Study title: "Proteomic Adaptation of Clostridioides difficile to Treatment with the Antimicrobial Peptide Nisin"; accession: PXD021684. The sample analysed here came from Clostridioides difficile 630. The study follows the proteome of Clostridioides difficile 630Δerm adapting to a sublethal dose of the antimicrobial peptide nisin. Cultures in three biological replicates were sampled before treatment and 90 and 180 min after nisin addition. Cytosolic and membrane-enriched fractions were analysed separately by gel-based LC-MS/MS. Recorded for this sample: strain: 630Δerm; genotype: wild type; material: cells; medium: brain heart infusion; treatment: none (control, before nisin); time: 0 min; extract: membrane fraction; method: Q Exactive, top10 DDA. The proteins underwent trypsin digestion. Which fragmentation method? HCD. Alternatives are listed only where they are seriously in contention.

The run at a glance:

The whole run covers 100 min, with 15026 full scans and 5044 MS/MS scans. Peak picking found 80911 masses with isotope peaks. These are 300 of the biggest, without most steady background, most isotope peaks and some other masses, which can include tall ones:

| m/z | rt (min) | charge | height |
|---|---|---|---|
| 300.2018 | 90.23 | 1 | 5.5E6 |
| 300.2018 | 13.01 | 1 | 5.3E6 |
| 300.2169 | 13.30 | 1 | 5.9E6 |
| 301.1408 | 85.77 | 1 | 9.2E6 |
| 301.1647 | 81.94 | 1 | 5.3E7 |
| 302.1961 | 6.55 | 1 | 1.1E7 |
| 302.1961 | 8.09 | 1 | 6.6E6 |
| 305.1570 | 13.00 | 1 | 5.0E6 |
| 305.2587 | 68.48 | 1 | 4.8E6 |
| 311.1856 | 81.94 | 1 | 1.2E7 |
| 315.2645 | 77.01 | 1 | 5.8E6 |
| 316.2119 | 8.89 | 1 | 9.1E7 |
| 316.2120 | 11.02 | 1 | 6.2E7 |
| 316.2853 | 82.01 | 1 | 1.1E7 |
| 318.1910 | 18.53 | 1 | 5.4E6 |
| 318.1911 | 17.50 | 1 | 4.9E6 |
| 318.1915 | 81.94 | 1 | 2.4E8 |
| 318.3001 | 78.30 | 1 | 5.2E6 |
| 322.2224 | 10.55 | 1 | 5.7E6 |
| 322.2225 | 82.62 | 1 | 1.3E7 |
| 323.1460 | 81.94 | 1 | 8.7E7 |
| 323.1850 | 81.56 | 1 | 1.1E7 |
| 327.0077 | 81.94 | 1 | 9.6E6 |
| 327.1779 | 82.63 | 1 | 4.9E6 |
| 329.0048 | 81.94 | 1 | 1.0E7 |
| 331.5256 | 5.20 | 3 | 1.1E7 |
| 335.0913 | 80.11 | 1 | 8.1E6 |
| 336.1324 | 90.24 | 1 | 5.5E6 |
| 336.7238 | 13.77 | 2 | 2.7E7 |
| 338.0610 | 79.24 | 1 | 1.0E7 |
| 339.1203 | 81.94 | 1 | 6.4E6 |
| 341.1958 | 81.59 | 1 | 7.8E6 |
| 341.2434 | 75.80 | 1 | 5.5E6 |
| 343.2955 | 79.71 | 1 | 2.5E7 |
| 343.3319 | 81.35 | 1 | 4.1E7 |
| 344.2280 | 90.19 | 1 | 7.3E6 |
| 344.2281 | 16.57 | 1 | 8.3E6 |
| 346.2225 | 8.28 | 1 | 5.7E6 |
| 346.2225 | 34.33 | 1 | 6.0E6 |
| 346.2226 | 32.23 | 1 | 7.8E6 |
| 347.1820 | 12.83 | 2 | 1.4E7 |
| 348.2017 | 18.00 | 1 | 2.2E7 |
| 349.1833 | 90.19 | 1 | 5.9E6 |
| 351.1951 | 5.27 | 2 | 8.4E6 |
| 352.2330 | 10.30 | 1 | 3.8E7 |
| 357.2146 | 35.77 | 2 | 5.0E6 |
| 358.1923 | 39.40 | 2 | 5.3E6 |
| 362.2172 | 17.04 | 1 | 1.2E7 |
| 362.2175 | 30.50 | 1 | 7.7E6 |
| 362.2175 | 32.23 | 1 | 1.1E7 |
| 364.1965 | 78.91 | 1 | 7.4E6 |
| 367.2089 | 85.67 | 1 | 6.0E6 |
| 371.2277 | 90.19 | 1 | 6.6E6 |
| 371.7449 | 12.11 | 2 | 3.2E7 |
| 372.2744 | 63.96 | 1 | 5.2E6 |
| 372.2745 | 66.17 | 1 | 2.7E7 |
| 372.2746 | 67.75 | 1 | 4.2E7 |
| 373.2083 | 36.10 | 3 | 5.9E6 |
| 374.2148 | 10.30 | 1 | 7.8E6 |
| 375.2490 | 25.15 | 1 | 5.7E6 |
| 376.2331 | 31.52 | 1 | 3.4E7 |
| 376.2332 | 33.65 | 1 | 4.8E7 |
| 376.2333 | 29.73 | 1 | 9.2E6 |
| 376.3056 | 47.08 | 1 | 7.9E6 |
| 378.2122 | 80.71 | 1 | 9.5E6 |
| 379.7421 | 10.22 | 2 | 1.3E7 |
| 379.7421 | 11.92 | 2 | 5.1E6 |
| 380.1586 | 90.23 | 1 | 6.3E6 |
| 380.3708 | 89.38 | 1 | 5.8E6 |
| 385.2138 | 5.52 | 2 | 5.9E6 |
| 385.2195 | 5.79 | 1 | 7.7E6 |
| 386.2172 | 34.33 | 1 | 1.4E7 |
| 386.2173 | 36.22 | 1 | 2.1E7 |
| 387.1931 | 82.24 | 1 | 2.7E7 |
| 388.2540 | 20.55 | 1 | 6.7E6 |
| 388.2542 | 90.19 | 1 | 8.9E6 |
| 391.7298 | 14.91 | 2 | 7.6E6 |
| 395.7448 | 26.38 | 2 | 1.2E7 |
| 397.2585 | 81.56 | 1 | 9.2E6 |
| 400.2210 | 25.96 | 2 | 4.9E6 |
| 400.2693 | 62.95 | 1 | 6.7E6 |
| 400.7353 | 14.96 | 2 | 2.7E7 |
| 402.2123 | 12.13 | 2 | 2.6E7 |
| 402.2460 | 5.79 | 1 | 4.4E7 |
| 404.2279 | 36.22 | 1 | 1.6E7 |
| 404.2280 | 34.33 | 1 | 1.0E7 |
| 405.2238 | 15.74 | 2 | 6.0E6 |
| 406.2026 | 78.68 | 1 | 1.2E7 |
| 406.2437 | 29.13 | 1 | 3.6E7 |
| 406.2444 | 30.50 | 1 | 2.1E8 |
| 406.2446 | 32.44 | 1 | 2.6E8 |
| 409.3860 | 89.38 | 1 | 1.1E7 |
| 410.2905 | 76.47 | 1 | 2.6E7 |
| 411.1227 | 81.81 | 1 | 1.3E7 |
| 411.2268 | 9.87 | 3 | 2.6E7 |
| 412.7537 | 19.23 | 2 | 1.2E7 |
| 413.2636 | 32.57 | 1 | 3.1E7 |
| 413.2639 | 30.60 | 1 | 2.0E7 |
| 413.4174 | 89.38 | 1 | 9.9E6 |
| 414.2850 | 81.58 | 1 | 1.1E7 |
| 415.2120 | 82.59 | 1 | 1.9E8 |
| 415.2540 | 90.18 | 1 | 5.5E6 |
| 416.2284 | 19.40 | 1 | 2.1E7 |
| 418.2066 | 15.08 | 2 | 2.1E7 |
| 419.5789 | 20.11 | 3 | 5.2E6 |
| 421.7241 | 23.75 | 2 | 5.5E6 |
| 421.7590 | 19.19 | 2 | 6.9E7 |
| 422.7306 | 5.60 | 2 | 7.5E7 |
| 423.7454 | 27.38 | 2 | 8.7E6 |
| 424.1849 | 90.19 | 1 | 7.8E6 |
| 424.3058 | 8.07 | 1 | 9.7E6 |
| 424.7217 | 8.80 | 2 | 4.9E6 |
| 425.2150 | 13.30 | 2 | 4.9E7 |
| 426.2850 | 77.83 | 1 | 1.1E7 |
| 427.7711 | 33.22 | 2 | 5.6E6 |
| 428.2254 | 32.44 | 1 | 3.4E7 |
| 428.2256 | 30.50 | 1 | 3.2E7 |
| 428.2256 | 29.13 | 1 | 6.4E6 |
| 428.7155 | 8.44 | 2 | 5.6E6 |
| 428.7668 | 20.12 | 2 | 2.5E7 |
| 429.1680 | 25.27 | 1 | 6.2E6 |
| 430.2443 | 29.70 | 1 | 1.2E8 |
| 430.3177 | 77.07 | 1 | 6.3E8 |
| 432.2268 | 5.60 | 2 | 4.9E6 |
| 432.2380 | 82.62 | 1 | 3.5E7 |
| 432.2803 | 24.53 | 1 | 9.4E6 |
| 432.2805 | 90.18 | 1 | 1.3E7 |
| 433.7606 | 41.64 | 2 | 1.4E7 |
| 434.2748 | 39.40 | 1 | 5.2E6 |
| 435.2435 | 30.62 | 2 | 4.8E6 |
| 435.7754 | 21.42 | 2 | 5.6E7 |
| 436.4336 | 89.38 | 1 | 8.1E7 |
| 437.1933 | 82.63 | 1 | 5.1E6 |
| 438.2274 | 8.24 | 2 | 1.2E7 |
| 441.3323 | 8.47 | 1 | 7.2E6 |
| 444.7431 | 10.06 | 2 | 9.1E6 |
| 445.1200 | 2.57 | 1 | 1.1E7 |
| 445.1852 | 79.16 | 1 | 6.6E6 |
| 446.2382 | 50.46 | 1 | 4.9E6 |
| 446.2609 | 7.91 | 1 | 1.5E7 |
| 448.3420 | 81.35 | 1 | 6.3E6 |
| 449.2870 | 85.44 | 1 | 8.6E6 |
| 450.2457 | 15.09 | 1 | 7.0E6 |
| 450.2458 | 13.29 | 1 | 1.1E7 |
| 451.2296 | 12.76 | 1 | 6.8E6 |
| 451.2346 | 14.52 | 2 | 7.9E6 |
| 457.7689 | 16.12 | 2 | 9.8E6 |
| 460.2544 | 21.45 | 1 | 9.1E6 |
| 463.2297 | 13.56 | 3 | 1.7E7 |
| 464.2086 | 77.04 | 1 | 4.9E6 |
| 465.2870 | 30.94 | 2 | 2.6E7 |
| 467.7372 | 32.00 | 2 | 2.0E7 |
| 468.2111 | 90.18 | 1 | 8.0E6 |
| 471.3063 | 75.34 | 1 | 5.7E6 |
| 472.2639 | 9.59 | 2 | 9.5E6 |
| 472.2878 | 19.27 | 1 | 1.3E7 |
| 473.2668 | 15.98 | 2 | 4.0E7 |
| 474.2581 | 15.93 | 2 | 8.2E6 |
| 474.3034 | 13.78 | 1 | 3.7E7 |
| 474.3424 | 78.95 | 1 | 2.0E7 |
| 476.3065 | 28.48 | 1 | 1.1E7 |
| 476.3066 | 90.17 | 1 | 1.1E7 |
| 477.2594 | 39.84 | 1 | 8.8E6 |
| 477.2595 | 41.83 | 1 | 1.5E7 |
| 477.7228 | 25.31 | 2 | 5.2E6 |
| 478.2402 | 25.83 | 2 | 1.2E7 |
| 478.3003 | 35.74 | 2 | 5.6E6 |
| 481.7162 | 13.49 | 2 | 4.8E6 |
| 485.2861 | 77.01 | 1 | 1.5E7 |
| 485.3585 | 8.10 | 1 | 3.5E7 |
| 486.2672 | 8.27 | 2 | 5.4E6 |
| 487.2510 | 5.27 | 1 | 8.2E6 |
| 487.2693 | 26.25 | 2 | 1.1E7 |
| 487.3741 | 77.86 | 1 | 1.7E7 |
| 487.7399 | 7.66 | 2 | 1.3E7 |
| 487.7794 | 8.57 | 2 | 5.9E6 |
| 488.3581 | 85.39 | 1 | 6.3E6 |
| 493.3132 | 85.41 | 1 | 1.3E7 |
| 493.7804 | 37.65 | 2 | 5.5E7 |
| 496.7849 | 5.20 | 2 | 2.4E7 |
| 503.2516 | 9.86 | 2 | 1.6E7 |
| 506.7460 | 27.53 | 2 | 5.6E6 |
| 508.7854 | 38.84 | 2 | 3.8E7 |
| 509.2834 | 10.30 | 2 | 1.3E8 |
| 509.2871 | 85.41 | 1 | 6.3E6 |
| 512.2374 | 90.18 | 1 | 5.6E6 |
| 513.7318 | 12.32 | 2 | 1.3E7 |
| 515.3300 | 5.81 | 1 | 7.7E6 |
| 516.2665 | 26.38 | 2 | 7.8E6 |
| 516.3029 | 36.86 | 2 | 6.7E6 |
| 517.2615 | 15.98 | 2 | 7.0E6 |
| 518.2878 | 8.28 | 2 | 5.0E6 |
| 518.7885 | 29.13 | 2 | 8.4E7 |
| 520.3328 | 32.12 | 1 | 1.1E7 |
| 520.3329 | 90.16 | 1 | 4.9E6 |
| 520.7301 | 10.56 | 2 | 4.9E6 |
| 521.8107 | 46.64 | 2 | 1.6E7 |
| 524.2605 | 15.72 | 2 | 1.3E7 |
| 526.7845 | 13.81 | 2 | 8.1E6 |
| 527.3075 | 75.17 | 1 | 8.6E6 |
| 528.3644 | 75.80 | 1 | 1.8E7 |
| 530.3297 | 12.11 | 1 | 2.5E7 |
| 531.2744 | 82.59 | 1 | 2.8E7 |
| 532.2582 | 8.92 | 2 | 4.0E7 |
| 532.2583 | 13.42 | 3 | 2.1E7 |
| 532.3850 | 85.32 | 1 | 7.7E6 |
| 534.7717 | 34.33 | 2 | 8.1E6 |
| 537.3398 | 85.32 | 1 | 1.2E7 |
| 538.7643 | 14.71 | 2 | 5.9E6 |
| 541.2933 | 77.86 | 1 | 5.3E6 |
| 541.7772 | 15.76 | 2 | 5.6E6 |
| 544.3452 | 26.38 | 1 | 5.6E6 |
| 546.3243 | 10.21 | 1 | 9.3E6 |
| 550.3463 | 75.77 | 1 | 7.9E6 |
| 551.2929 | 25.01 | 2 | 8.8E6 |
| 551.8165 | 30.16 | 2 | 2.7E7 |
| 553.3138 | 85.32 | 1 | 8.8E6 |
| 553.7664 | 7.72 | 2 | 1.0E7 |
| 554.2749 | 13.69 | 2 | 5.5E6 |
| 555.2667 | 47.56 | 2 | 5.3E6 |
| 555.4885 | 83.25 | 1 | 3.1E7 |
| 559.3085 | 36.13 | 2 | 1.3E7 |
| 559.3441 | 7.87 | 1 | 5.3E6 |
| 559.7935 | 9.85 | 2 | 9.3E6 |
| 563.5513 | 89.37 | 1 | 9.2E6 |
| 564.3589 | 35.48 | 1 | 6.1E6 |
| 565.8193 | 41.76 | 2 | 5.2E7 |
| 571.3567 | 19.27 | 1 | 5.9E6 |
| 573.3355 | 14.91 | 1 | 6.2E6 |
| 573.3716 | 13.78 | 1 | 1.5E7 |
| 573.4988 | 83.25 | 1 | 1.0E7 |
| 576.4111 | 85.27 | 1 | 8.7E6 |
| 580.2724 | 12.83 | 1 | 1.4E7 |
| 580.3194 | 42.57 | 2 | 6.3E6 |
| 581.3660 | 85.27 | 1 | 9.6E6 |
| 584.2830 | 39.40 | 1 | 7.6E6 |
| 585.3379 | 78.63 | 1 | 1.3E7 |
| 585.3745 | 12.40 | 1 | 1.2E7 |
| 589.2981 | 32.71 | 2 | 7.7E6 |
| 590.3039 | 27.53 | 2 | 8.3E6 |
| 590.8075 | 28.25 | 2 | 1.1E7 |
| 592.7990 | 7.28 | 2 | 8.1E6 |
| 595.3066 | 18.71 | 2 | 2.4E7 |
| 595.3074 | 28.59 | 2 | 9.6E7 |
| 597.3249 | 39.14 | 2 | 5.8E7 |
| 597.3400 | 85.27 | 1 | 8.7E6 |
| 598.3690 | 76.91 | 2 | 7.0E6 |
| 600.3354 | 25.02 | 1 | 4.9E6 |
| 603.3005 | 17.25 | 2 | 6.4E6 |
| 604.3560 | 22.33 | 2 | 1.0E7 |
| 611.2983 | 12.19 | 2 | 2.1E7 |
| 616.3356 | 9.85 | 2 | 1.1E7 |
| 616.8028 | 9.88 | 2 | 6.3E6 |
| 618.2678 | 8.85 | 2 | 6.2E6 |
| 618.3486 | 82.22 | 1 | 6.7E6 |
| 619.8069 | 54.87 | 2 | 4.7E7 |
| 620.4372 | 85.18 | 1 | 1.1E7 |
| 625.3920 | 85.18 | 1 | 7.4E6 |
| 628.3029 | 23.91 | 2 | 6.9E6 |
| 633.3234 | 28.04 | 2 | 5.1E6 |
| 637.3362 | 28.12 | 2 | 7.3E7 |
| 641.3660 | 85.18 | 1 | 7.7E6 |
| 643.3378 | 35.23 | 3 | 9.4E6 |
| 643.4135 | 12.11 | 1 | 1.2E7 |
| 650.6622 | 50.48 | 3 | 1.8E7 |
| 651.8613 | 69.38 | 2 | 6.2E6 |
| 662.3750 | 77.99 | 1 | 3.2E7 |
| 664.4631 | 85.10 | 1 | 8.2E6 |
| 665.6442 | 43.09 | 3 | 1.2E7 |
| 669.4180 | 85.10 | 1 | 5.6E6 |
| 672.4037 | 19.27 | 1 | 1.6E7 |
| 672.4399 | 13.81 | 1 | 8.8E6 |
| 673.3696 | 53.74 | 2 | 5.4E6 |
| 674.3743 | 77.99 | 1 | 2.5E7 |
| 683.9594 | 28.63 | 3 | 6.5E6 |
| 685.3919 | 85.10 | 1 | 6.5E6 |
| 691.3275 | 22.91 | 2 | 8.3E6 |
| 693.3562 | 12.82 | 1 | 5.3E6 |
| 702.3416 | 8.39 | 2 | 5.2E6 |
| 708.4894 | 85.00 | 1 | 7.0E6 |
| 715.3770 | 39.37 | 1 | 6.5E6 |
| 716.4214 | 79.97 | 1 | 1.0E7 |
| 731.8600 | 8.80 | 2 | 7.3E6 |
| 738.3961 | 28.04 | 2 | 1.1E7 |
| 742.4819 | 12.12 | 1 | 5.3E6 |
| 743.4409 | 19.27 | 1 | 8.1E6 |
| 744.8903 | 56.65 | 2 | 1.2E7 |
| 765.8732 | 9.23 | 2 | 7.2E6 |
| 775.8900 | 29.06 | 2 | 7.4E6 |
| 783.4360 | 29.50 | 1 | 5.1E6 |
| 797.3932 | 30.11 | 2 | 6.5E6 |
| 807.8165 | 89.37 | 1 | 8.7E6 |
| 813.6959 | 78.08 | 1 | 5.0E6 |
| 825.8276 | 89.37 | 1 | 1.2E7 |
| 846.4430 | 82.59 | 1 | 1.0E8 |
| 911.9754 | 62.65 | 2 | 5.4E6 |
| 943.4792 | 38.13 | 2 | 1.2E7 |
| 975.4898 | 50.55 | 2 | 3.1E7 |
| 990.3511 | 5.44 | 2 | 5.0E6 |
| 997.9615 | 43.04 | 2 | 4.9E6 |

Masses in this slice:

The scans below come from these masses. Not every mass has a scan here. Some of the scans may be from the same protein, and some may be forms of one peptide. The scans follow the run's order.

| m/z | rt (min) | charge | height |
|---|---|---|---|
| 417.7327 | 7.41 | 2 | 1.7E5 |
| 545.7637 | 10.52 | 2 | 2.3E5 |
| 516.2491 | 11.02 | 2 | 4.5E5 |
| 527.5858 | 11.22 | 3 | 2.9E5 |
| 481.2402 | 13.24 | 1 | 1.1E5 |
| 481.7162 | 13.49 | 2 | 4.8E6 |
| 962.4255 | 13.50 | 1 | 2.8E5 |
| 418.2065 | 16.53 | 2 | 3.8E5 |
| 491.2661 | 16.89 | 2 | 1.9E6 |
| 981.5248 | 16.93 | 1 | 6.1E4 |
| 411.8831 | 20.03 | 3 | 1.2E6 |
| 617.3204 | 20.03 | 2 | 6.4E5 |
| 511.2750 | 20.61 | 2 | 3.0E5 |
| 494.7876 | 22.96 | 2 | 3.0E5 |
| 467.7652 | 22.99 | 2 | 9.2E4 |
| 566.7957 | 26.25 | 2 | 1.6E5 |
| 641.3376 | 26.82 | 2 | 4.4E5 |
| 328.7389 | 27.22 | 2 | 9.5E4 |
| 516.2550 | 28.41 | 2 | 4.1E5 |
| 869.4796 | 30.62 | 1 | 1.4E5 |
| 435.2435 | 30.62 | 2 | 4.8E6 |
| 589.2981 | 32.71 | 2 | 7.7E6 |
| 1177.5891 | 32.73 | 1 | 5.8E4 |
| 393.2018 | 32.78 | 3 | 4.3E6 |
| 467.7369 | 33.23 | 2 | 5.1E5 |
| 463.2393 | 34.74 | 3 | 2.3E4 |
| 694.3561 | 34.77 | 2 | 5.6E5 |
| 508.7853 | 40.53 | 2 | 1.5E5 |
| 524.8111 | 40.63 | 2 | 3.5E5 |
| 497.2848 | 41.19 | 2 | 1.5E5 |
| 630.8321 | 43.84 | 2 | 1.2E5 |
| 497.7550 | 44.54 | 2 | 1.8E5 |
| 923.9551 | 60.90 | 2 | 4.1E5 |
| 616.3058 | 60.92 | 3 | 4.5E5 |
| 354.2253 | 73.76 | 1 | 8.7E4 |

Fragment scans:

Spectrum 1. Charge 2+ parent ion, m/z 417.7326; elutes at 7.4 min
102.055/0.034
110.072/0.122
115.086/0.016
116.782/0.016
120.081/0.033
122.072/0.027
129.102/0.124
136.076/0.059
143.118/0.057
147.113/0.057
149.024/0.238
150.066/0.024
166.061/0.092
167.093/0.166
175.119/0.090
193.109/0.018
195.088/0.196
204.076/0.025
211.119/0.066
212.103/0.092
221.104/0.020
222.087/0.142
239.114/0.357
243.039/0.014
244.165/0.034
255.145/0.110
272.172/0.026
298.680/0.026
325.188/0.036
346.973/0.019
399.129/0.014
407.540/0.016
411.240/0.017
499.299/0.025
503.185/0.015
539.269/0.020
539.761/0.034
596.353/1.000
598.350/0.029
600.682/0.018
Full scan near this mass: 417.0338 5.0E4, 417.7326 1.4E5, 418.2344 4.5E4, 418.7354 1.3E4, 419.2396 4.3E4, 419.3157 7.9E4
Possible sequences:
* THPNIPR: 0.90
Source protein: Amino acid permease (CD630_15550, Q18C75)
Marked peaks: 175.119 y1; 272.172 y2; 499.299 y4; 596.353 y5; 298.680 y5++; 239.114 b2; 255.145 y2-NH3; 221.104 b2-H2O; 211.119 a2; 212.103 int(PN); 325.188 int(PNI); 110.072 immonium H

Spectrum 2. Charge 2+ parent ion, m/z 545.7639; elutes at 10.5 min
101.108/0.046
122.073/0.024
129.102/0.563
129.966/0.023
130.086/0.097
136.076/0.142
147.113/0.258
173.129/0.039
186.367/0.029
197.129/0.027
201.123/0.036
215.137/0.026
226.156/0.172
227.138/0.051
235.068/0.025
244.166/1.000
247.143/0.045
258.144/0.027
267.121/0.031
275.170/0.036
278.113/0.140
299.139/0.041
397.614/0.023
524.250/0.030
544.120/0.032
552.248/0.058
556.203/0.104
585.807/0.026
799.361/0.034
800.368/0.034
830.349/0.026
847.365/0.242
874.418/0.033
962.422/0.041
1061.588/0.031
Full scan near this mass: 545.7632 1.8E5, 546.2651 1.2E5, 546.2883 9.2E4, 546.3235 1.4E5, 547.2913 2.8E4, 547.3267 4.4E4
Possible sequences:
* KYYNYDPK: 0.98
Source protein: Transporter gate domain protein (CD630_05190, Q188W4)
Marked peaks: 147.113 y1; 244.166 y2; 799.361 y6; 962.422 y7; 847.365 b6; 129.102 y1-H2O; 130.086 y1-NH3; 226.156 y2-H2O; 227.138 y2-NH3; 552.248 b4-NH3; 101.108 a1; 278.113 int(YN); 556.203 int(YNYD); 136.076 immonium Y; 800.368 y6 13C

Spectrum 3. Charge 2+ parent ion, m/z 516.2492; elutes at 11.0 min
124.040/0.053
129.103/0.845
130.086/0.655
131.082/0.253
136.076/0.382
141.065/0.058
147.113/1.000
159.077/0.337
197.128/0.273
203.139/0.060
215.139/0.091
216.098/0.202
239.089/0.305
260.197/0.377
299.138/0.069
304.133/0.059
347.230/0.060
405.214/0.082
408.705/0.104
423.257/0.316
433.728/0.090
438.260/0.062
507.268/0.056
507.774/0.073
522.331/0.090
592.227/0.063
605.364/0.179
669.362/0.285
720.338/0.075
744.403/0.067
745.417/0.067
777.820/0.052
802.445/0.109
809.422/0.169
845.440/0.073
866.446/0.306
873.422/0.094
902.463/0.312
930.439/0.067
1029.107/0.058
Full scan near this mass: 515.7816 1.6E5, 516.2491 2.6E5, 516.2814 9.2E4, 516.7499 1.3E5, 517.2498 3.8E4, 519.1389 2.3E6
Possible sequences:
* TGGM[Oxidation]M[Oxidation]VYIK: 0.99
Source protein: Amino acid permease (CD630_15550, Q18C75)
Marked peaks: 147.113 y1; 260.197 y2; 423.257 y3; 522.331 y4; 669.362 y5; 408.705 y6++; 873.422 y7; 930.439 y8; 159.077 b2; 216.098 b3; 129.103 y1-H2O; 130.086 y1-NH3; 605.364 y5-CH4SO; 809.422 y7-CH4SO; 866.446 y8-CH4SO; 141.065 b2-H2O; 299.138 b4-CH4SO; 131.082 a2; 136.076 immonium Y

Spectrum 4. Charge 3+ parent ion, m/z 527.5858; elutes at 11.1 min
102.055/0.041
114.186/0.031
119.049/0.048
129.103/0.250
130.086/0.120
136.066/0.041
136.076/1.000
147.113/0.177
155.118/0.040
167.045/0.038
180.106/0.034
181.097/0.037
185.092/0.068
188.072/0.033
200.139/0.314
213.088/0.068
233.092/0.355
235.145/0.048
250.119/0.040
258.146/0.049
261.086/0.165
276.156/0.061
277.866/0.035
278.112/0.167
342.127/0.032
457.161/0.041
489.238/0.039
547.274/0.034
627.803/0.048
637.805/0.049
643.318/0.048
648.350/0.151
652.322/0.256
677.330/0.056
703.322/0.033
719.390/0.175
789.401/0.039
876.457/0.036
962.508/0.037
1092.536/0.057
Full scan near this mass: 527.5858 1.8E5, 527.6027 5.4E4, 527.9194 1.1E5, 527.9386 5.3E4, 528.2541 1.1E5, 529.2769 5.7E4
Possible sequences: unassigned

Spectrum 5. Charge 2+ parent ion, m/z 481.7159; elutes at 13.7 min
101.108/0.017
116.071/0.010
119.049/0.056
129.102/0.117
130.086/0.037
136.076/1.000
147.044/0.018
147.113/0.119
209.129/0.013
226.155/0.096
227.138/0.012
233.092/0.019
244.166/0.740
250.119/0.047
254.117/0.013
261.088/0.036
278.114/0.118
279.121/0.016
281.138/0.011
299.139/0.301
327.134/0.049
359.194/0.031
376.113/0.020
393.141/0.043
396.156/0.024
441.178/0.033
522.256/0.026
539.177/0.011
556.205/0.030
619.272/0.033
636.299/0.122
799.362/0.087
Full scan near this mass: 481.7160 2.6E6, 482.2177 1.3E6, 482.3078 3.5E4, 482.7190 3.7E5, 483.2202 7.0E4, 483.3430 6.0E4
Against scan 2, this peptide measures about 128.10 Da lighter. Recurring here: scan 2's y1, y2 and y6.
Possible sequences:
* YYNYDPK: 0.99
Source protein: Transporter gate domain protein (CD630_05190, Q188W4)
Marked peaks: 147.113 y1; 244.166 y2; 359.194 y3; 522.256 y4; 636.299 y5; 799.362 y6; 327.134 b2; 441.178 b3; 129.102 y1-H2O; 130.086 y1-NH3; 226.155 y2-H2O; 227.138 y2-NH3; 619.272 y5-NH3; 299.139 a2; 250.119 int(YN-CO); 278.114 int(YN); 393.141 int(NYD); 556.205 int(YNYD); 101.108 immonium K; 136.076 immonium Y

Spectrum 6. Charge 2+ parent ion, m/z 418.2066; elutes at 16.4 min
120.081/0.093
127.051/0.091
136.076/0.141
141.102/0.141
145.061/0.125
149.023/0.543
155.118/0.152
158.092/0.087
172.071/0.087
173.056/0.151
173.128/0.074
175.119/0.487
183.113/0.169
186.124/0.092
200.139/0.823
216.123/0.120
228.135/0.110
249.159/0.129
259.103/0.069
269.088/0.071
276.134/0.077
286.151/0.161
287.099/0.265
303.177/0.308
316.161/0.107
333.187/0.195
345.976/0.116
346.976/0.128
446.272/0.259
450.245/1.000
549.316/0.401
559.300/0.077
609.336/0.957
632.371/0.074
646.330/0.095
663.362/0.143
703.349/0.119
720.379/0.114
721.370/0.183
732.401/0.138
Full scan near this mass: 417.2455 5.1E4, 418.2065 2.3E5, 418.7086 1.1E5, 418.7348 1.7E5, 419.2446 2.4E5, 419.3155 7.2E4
Possible sequences:
* DGNVFQR: 0.99
Source protein: Transporter gate domain protein (CD630_05190, Q188W4)
Marked peaks: 175.119 y1; 303.177 y2; 450.245 y3; 549.316 y4; 663.362 y5; 720.379 y6; 173.056 b2; 287.099 b3; 158.092 y1-NH3; 286.151 y2-NH3; 646.330 y5-NH3; 703.349 y6-NH3; 269.088 b3-H2O; 145.061 a2; 259.103 a3; 172.071 int(GN); 276.134 int(FQ); 120.081 immonium F

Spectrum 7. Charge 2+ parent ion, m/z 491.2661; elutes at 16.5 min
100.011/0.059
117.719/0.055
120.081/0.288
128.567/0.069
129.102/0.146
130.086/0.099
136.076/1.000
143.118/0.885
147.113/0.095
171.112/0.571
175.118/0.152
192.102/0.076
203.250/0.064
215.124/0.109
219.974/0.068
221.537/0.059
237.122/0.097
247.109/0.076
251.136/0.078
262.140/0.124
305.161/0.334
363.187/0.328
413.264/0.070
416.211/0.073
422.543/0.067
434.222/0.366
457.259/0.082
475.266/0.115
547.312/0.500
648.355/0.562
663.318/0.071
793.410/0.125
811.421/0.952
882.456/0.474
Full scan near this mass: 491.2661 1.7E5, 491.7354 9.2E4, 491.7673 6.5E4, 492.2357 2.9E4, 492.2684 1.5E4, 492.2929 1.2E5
Possible sequences:
* VAYTLATDK: 0.99
Source protein: Amino acid permease (CD630_15550, Q18C75)
Marked peaks: 147.113 y1; 262.140 y2; 363.187 y3; 434.222 y4; 547.312 y5; 648.355 y6; 811.421 y7; 882.456 y8; 171.112 b2; 129.102 y1-H2O; 130.086 y1-NH3; 416.211 y4-H2O; 793.410 y7-H2O; 143.118 a2; 136.076 immonium Y

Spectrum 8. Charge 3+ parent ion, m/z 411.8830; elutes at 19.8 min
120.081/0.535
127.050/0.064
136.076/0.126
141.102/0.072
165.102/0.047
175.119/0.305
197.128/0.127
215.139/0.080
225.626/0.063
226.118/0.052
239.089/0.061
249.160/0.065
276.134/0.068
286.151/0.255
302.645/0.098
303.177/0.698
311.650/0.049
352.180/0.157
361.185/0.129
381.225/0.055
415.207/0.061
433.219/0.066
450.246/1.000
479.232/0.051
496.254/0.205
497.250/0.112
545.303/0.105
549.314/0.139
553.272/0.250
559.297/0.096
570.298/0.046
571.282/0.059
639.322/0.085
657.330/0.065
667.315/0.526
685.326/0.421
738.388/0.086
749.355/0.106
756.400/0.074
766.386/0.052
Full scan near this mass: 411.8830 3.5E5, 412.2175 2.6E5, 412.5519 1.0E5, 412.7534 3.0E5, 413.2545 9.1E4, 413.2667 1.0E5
Compared with scan 6, this peptide measures about 398.23 Da heavier. Shared peaks include that scan's y1, y2, y3 and y4. Shifted by that mass: that scan's b2 to 571.282 (b5 here), b3 to 685.326 (b6 here).
Possible sequences:
* EIRDGNVFQR: 0.99
Source protein: Transporter gate domain protein (CD630_05190, Q188W4)
Marked peaks: 175.119 y1; 303.177 y2; 450.246 y3; 225.626 y3++; 549.314 y4; 496.254 y8++; 571.282 b5; 685.326 b6; 433.219 y3-NH3; 352.180 y6-NH3++; 381.225 b3-H2O; 553.272 b5-H2O; 667.315 b6-H2O; 766.386 b7-H2O; 215.139 a2; 657.330 a6; 276.134 int(FQ); 361.185 int(NVF); 120.081 immonium F

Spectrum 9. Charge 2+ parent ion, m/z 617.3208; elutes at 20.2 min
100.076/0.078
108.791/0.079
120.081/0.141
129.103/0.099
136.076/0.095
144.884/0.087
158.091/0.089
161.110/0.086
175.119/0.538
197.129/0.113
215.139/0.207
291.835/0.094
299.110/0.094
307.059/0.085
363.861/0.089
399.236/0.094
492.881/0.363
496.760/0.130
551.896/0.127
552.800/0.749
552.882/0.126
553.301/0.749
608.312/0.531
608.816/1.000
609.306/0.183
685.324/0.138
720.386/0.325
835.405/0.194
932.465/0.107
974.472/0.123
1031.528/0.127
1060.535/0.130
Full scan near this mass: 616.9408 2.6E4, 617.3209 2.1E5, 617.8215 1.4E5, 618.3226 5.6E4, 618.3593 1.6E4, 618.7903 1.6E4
Compared with scan 6, the neutral mass is about 398.23 Da heavier. Shared peaks include that scan's y1 and y6. Moved by the same mass: that scan's b3 to 685.324 (b6 here).
Possible sequences:
* EIRDGNVFQR: 0.98
Source protein: Transporter gate domain protein (CD630_05190, Q188W4)
Marked peaks: 175.119 y1; 720.386 y6; 835.405 y7; 552.800 y9++; 399.236 b3; 685.324 b6; 158.091 y1-NH3; 974.472 y8-NH3; 215.139 a2; 608.312 precursor-H2O++; 120.081 immonium F; 553.301 y9++ 13C

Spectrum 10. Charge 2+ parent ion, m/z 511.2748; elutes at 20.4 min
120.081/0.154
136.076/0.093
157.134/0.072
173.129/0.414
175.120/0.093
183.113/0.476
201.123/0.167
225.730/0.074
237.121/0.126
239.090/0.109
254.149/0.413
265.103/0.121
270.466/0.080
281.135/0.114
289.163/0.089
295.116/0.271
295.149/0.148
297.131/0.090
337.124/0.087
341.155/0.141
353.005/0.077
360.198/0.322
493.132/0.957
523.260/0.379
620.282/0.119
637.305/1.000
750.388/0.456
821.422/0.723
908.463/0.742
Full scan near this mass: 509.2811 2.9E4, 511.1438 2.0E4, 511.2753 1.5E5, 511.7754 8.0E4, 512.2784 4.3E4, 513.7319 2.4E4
Possible sequences:
* LSALNYANR: 0.99
Source protein: Probable lipid II flippase MurJ (mviN, Q183L8)
Marked peaks: 175.120 y1; 289.163 y2; 360.198 y3; 523.260 y4; 637.305 y5; 750.388 y6; 821.422 y7; 908.463 y8; 201.123 b2; 620.282 y5-NH3; 183.113 b2-H2O; 254.149 b3-H2O; 173.129 a2; 136.076 immonium Y

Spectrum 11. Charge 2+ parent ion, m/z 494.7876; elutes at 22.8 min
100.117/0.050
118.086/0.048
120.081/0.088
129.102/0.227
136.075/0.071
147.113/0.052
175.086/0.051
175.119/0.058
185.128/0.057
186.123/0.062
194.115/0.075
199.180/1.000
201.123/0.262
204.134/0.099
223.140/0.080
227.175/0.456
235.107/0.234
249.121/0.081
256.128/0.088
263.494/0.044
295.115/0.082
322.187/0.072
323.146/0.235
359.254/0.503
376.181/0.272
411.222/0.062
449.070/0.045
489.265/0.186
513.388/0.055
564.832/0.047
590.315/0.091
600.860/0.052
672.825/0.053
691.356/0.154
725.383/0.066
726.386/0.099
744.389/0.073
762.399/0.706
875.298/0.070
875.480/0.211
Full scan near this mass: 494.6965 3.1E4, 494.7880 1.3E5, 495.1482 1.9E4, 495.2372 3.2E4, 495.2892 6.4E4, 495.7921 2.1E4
Possible sequences:
* LLATTLGDGK: 0.99
Source protein: Probable lipid II flippase MurJ (mviN, Q183L8)
Marked peaks: 147.113 y1; 204.134 y2; 376.181 y4; 489.265 y5; 590.315 y6; 691.356 y7; 762.399 y8; 875.480 y9; 227.175 b2; 129.102 y1-H2O; 186.123 y2-H2O; 744.389 y8-H2O; 199.180 a2; 185.128 int(LA)

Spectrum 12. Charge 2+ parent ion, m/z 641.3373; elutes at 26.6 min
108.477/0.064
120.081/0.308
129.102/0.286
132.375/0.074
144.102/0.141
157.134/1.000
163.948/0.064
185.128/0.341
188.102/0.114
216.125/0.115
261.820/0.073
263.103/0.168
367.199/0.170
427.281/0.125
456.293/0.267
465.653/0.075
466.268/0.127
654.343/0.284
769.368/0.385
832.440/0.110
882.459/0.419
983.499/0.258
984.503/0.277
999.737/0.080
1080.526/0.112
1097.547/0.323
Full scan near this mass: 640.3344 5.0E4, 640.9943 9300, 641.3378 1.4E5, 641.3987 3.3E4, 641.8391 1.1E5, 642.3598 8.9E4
Possible sequences:
* AINTLDSTVGYK: 0.99
Source protein: Cobalamin biosynthesis protein CobD (cbiB, Q180T1)
Marked peaks: 367.199 y3; 466.268 y4; 654.343 y6; 769.368 y7; 882.459 y8; 983.499 y9; 1097.547 y10; 185.128 b2; 129.102 y1-H2O; 1080.526 y10-NH3; 157.134 a2; 984.503 y9 13C

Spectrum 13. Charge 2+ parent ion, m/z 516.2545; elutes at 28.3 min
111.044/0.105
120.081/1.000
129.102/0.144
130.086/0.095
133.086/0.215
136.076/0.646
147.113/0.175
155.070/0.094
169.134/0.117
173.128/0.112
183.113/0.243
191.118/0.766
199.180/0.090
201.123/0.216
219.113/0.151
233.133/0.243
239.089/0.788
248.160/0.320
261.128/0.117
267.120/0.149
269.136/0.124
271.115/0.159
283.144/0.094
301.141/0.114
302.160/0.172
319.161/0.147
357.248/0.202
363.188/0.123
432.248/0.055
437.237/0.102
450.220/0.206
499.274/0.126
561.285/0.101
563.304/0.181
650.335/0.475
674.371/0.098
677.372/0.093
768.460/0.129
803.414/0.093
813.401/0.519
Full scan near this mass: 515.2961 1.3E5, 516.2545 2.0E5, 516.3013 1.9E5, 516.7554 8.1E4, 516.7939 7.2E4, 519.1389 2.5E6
Possible sequences:
* AFYSLSDTK: 0.99
Source protein: Probable lipid II flippase MurJ (mviN, Q183L8)
Marked peaks: 147.113 y1; 248.160 y2; 363.188 y3; 450.220 y4; 563.304 y5; 650.335 y6; 813.401 y7; 219.113 b2; 129.102 y1-H2O; 130.086 y1-NH3; 191.118 a2; 173.128 int(SL-CO); 183.113 int(SL-H2O); 201.123 int(SL); 120.081 immonium F; 136.076 immonium Y

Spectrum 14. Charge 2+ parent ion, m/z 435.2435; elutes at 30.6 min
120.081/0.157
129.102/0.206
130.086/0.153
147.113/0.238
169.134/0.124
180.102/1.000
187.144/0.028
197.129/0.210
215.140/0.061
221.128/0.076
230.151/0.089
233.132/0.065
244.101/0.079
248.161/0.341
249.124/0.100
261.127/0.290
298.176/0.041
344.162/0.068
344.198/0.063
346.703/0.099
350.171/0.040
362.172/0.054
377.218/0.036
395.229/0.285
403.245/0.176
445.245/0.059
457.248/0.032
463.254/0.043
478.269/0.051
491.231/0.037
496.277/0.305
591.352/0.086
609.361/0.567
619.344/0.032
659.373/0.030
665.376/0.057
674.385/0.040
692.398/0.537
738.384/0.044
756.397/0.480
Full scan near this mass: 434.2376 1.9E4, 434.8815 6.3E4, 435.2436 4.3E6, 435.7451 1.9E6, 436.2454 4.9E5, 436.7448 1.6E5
Possible sequences:
* IM[Oxidation]LTFTK: 0.99
Source protein: Transporter gate domain protein (CD630_05190, Q188W4)
Marked peaks: 147.113 y1; 248.161 y2; 395.229 y3; 496.277 y4; 609.361 y5; 756.397 y6; 261.127 b2; 129.102 y1-H2O; 130.086 y1-NH3; 230.151 y2-H2O; 377.218 y3-H2O; 478.269 y4-H2O; 591.352 y5-H2O; 692.398 y6-CH4SO; 738.384 y6-H2O; 197.129 b2-CH4SO; 457.248 b4-H2O; 659.373 b6-CH4SO; 233.132 a2; 403.245 precursor-CH4SO++; 187.144 int(LT-CO); 215.140 int(LT); 221.128 int(TF-CO); 249.124 int(TF); 344.162 int(M[Oxidation]LT-H2O); 350.171 int(TFT); 362.172 int(M[Oxidation]LT); 463.254 int(LTFT); 120.081 immonium F

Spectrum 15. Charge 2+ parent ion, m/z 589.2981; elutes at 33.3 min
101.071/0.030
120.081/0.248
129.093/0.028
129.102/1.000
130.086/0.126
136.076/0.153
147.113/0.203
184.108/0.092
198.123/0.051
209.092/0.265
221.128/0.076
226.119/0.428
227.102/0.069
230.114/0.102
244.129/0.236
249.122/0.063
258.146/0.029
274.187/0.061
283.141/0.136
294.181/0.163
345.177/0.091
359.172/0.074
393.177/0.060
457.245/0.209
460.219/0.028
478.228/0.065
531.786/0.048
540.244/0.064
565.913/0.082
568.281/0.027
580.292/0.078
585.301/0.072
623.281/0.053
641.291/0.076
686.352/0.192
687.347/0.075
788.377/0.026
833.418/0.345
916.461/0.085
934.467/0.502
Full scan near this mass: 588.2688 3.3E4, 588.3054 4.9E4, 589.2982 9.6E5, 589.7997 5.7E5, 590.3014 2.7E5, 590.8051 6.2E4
Possible sequences:
* DKTFTQYFK: 0.99
Source protein: Transporter gate domain protein (CD630_05190, Q188W4)
Marked peaks: 147.113 y1; 294.181 y2; 457.245 y3; 585.301 y4; 686.352 y5; 833.418 y6; 934.467 y7; 531.786 y8++; 244.129 b2; 345.177 b3; 129.102 y1-H2O; 130.086 y1-NH3; 568.281 y4-NH3; 916.461 y7-H2O; 226.119 b2-H2O; 227.102 b2-NH3; 580.292 precursor-H2O++; 221.128 int(TF-CO); 230.114 int(TQ); 249.122 int(TF); 393.177 int(TQY); 478.228 int(TFTQ); 540.244 int(FTQY); 101.071 immonium Q; 120.081 immonium F; 136.076 immonium Y

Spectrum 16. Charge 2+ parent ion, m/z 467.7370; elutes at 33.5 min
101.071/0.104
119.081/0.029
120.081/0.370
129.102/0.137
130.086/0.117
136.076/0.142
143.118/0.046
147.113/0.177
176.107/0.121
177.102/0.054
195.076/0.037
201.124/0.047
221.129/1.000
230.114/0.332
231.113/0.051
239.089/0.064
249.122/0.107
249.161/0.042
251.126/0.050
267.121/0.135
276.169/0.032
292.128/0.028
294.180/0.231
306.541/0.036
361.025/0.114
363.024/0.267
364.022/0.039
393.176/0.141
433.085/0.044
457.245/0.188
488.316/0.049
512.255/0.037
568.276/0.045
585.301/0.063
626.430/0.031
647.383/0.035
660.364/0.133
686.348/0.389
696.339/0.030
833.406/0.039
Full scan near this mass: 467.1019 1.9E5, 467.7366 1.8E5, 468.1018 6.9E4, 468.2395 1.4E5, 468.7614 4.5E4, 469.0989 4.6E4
Relative to scan 15, this peptide measures about 243.12 Da lighter. The peaks in common include that scan's y1, y2, y3, y4, y5 and y6.
Possible sequences:
* TFTQYFK: 0.99
Source protein: Transporter gate domain protein (CD630_05190, Q188W4)
Marked peaks: 147.113 y1; 294.180 y2; 457.245 y3; 585.301 y4; 686.348 y5; 833.406 y6; 249.122 b2; 129.102 y1-H2O; 130.086 y1-NH3; 276.169 y2-H2O; 568.276 y4-NH3; 231.113 b2-H2O; 221.129 a2; 230.114 int(TQ); 292.128 int(QY); 393.176 int(TQY); 101.071 immonium Q; 120.081 immonium F; 136.076 immonium Y

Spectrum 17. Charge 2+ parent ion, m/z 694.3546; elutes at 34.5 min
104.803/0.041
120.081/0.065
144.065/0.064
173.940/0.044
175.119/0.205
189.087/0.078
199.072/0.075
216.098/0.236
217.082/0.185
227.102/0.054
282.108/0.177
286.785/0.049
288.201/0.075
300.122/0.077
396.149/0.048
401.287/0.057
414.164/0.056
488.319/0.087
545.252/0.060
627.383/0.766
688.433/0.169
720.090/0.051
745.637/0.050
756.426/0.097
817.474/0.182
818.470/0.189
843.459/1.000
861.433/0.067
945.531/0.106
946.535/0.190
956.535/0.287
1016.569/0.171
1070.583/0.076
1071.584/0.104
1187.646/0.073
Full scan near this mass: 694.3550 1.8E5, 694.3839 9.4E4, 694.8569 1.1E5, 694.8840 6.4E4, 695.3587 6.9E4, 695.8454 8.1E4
Possible sequences:
* DTTNLSEPEIIR: 0.99
Source protein: Cobalamin biosynthesis protein CobD (cbiB, Q180T1)
Marked peaks: 175.119 y1; 288.201 y2; 401.287 y3; 627.383 y5; 756.426 y6; 843.459 y7; 956.535 y8; 1070.583 y9; 217.082 b2; 545.252 b5; 199.072 b2-H2O; 300.122 b3-H2O; 414.164 b4-H2O; 189.087 a2; 216.098 int(TN); 227.102 int(EP)
Likely co-fragmented peptide: LSGNAQESISLIR, 2+, precursor 694.38. Ions: 488.319 y4; 688.433 y6; 817.474 y7; 945.531 y8; 1016.569 y9

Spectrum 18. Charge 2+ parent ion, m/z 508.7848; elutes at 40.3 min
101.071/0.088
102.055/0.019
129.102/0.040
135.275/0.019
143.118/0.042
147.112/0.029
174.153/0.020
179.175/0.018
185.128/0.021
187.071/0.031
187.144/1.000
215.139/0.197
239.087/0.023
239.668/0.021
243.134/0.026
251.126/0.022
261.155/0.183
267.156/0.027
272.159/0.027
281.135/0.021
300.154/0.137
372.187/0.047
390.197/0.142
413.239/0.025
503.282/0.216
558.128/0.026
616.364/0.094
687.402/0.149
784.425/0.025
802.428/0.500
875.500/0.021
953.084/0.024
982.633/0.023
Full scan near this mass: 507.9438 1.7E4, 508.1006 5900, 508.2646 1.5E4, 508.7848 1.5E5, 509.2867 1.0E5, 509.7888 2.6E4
Possible sequences:
* TLDAILEGGK: 0.99
Source protein: Transporter gate domain protein (CD630_05190, Q188W4)
Marked peaks: 147.112 y1; 261.155 y3; 390.197 y4; 503.282 y5; 616.364 y6; 687.402 y7; 802.428 y8; 215.139 b2; 129.102 y1-H2O; 372.187 y4-H2O; 187.144 a2; 185.128 int(AI); 187.071 int(DA); 243.134 int(LE); 300.154 int(LDA); 413.239 int(LDAI); 102.055 immonium E

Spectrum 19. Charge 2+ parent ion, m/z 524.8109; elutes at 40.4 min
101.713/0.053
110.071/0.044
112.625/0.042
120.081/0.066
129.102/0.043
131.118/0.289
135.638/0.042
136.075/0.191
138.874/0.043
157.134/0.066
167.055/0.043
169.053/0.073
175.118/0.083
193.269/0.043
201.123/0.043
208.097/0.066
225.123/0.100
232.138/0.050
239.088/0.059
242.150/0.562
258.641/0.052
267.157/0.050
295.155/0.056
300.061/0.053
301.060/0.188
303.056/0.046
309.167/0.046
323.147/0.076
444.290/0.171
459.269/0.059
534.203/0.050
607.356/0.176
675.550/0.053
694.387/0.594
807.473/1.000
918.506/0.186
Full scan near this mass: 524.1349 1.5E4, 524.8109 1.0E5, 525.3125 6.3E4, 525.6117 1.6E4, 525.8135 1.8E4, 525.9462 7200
Possible sequences:
* IQLSYIVGR: 0.99
Source protein: Cobalamin biosynthesis protein CobD (cbiB, Q180T1)
Marked peaks: 175.118 y1; 232.138 y2; 444.290 y4; 607.356 y5; 694.387 y6; 807.473 y7; 242.150 b2; 918.506 y8-NH3; 459.269 y8-H2O++; 225.123 b2-NH3; 201.123 int(LS); 136.075 immonium Y

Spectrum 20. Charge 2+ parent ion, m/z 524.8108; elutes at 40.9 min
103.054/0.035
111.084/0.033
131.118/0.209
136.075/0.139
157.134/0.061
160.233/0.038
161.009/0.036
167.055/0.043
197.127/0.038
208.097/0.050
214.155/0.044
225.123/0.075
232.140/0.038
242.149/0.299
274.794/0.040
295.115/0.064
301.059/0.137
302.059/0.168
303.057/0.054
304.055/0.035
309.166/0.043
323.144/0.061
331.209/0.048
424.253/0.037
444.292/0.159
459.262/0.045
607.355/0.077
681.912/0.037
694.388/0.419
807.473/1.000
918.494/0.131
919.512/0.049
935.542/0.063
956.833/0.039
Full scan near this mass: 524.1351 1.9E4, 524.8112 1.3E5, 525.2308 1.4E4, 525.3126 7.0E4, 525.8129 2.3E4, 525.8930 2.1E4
The same precursor as scan 19. Shared peaks include scan 19's b2, y2, y4, y5, y6 and y7.
Possible sequences:
* IQLSYIVGR: 0.99
Source protein: Cobalamin biosynthesis protein CobD (cbiB, Q180T1)
Marked peaks: 232.140 y2; 331.209 y3; 444.292 y4; 607.355 y5; 694.388 y6; 807.473 y7; 242.149 b2; 459.262 y8-H2O++; 225.123 b2-NH3; 424.253 b4-H2O; 214.155 a2; 136.075 immonium Y

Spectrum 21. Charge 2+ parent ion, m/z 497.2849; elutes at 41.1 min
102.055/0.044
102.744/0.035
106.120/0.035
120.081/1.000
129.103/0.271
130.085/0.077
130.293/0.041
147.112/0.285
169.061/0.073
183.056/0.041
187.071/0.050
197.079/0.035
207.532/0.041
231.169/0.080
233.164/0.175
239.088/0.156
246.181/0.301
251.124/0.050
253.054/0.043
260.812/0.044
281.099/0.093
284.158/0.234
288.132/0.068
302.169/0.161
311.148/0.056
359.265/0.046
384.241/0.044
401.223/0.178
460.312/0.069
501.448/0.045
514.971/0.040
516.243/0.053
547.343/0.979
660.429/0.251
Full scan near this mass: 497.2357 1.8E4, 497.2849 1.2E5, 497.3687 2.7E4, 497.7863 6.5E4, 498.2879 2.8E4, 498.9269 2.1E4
Possible sequences:
* EGFISTIVK: 0.99
Source protein: Probable lipid II flippase MurJ (mviN, Q183L8)
Marked peaks: 147.112 y1; 246.181 y2; 359.265 y3; 460.312 y4; 547.343 y5; 660.429 y6; 187.071 b2; 129.103 y1-H2O; 130.085 y1-NH3; 169.061 b2-H2O; 516.243 b5-H2O; 102.055 a1; 284.158 int(IST-H2O); 302.169 int(IST); 120.081 immonium F

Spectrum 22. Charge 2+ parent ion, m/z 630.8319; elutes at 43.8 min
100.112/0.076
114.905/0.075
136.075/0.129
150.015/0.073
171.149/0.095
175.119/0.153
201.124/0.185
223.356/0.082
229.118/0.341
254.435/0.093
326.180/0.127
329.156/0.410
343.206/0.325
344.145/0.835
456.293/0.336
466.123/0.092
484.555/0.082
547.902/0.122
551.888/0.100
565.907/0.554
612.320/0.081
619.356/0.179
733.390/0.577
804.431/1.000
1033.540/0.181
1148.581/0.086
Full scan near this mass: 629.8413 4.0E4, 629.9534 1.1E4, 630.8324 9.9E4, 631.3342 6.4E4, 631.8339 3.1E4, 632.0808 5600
Possible sequences:
* IDDIANYIPAR: 0.99
Source protein: Cobalamin biosynthesis protein CobD (cbiB, Q180T1)
Marked peaks: 175.119 y1; 343.206 y3; 456.293 y4; 619.356 y5; 733.390 y6; 804.431 y7; 229.118 b2; 344.145 b3; 326.180 y3-NH3; 201.124 a2; 136.075 immonium Y

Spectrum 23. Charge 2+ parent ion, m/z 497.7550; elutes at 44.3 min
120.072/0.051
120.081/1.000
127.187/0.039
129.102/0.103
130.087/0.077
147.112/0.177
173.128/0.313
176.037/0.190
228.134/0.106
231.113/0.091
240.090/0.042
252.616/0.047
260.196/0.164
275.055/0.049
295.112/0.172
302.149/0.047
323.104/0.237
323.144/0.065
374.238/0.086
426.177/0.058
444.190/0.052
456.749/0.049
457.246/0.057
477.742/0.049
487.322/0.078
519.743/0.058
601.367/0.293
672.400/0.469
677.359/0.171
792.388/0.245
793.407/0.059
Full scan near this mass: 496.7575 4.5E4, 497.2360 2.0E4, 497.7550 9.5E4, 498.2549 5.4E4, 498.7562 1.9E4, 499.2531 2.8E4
Possible sequences: no confident match

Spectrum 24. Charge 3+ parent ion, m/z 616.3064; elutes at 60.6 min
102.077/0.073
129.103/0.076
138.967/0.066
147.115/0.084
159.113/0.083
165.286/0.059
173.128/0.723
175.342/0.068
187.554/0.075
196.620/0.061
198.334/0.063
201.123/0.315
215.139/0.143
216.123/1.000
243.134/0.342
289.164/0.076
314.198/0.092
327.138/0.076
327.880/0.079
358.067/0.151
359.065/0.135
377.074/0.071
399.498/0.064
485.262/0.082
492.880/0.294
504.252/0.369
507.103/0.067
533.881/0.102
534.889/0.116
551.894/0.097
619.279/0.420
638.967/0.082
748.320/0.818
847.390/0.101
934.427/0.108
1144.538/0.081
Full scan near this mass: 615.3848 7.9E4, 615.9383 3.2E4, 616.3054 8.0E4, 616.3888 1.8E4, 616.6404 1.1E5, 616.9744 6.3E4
Possible sequences:
* SILELEIDSVEDTNNR: 0.90
Source protein: Flagellar motor rotation protein MotA (motA, Q18CZ2)
Marked peaks: 289.164 y2; 504.252 y4; 619.279 y5; 748.320 y6; 847.390 y7; 934.427 y8; 201.123 b2; 173.128 a2; 215.139 int(LE-CO); 243.134 int(LE); 485.262 int(LELE)

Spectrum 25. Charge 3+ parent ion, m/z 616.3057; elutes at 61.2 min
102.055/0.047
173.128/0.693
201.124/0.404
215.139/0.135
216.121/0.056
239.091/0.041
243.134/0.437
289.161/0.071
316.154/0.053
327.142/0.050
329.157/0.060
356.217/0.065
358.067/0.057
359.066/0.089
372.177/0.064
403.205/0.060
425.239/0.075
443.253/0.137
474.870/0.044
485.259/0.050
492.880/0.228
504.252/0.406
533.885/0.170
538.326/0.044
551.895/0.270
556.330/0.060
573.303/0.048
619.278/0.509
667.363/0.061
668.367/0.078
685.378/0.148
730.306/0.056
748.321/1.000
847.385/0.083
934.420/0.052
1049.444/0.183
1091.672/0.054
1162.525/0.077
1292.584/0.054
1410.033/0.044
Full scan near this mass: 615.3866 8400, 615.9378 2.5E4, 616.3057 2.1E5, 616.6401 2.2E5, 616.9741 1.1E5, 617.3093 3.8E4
Same precursor as scan 24. Shared peaks include scan 24's b2, y2, y4, y5, y6, y7 and y8.
Possible sequences:
* SILELEIDSVEDTNNR: 0.99
Source protein: Flagellar motor rotation protein MotA (motA, Q18CZ2)
Marked peaks: 289.161 y2; 403.205 y3; 504.252 y4; 619.278 y5; 748.321 y6; 847.385 y7; 934.420 y8; 1049.444 y9; 1162.525 y10; 201.124 b2; 443.253 b4; 556.330 b5; 685.378 b6; 730.306 y6-H2O; 425.239 b4-H2O; 538.326 b5-H2O; 667.363 b6-H2O; 173.128 a2; 215.139 int(LE-CO); 243.134 int(LE); 356.217 int(ILE); 372.177 int(ELE); 485.259 int(LELE); 102.055 immonium E

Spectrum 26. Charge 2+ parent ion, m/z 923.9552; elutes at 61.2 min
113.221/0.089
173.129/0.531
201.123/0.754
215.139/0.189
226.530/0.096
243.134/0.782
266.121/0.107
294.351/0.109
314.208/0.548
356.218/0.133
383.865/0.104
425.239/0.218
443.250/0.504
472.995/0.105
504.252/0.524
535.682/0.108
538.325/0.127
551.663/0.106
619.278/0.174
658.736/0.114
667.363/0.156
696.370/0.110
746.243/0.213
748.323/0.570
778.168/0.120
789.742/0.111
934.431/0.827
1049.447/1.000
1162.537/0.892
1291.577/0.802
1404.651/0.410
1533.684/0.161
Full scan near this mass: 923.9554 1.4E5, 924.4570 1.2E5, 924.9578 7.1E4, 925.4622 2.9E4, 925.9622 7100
Same neutral mass as scan 25, at another charge and at about the same time. The peaks in common include that scan's b2, b4, y4, y5, y6, y8, y9 and y10.
Possible sequences:
* SILELEIDSVEDTNNR: 0.99
Source protein: Flagellar motor rotation protein MotA (motA, Q18CZ2)
Marked peaks: 504.252 y4; 619.278 y5; 748.323 y6; 934.431 y8; 1049.447 y9; 1162.537 y10; 1291.577 y11; 1404.651 y12; 201.123 b2; 314.208 b3; 443.250 b4; 425.239 b4-H2O; 538.325 b5-H2O; 667.363 b6-H2O; 173.129 a2; 215.139 int(LE-CO); 243.134 int(LE); 356.218 int(ILE)

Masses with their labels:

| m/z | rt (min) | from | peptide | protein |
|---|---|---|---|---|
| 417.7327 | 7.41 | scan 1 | THPNIPR | Amino acid permease (Q18C75) |
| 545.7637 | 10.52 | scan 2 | KYYNYDPK | Transporter gate domain protein (Q188W4) |
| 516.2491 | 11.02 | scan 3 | TGGM[Oxidation]M[Oxidation]VYIK | Amino acid permease (Q18C75) |
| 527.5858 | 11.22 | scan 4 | unknown | - |
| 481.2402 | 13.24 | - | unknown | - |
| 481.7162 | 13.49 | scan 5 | YYNYDPK | Transporter gate domain protein (Q188W4) |
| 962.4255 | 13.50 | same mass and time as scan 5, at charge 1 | YYNYDPK | Transporter gate domain protein (Q188W4) |
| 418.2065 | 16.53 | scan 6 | DGNVFQR | Transporter gate domain protein (Q188W4) |
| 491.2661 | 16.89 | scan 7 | VAYTLATDK | Amino acid permease (Q18C75) |
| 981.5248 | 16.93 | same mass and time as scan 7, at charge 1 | VAYTLATDK | Amino acid permease (Q18C75) |
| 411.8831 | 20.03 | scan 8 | EIRDGNVFQR | Transporter gate domain protein (Q188W4) |
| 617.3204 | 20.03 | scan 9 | EIRDGNVFQR | Transporter gate domain protein (Q188W4) |
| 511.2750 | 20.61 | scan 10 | LSALNYANR | mviN |
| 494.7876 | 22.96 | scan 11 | LLATTLGDGK | mviN |
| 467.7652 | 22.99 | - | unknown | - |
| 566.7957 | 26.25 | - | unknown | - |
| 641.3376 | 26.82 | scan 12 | AINTLDSTVGYK | cbiB |
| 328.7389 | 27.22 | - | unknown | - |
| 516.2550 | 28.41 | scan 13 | AFYSLSDTK | mviN |
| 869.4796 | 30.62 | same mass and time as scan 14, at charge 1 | IM[Oxidation]LTFTK | Transporter gate domain protein (Q188W4) |
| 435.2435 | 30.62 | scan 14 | IM[Oxidation]LTFTK | Transporter gate domain protein (Q188W4) |
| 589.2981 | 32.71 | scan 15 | DKTFTQYFK | Transporter gate domain protein (Q188W4) |
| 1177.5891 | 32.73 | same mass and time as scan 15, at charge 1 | DKTFTQYFK | Transporter gate domain protein (Q188W4) |
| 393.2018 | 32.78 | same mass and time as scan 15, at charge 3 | DKTFTQYFK | Transporter gate domain protein (Q188W4) |
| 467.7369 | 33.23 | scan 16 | TFTQYFK | Transporter gate domain protein (Q188W4) |
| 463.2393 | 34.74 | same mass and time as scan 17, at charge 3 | DTTNLSEPEIIR | cbiB |
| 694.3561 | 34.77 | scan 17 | DTTNLSEPEIIR | cbiB |
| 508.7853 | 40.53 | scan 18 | TLDAILEGGK | Transporter gate domain protein (Q188W4) |
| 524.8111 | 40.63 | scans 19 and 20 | IQLSYIVGR | cbiB |
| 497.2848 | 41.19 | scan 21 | EGFISTIVK | mviN |
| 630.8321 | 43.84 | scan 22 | IDDIANYIPAR | cbiB |
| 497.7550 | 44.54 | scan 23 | unknown | - |
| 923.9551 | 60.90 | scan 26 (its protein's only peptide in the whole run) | SILELEIDSVEDTNNR | motA (rests on one peptide) |
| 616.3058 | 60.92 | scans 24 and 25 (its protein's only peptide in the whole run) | SILELEIDSVEDTNNR | motA (rests on one peptide) |
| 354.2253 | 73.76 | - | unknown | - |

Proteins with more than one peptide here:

- Scans 1, 3 and 7: 3 peptides of Amino acid permease (CD630_15550, Q18C75). These scans cover residues 74-82, 303-311 and 376-382 of its 442 residues.
- Scans 2, 5, 6, 8, 9, 14, 15, 16 and 18: 8 peptides of Transporter gate domain protein (CD630_05190, Q188W4). These scans cover residues 121-129, 181-195 and 214-233 of its 392 residues.
- Scans 10, 11, 13 and 21: 4 peptides of Probable lipid II flippase MurJ (mviN, Q183L8). These scans cover residues 249-267, 298-306 and 370-378 of its 518 residues.
- Scans 12, 17, 19, 20 and 22: 4 peptides of Cobalamin biosynthesis protein CobD (cbiB, Q180T1). These scans cover residues 121-141, 175-186 and 200-210 of its 323 residues.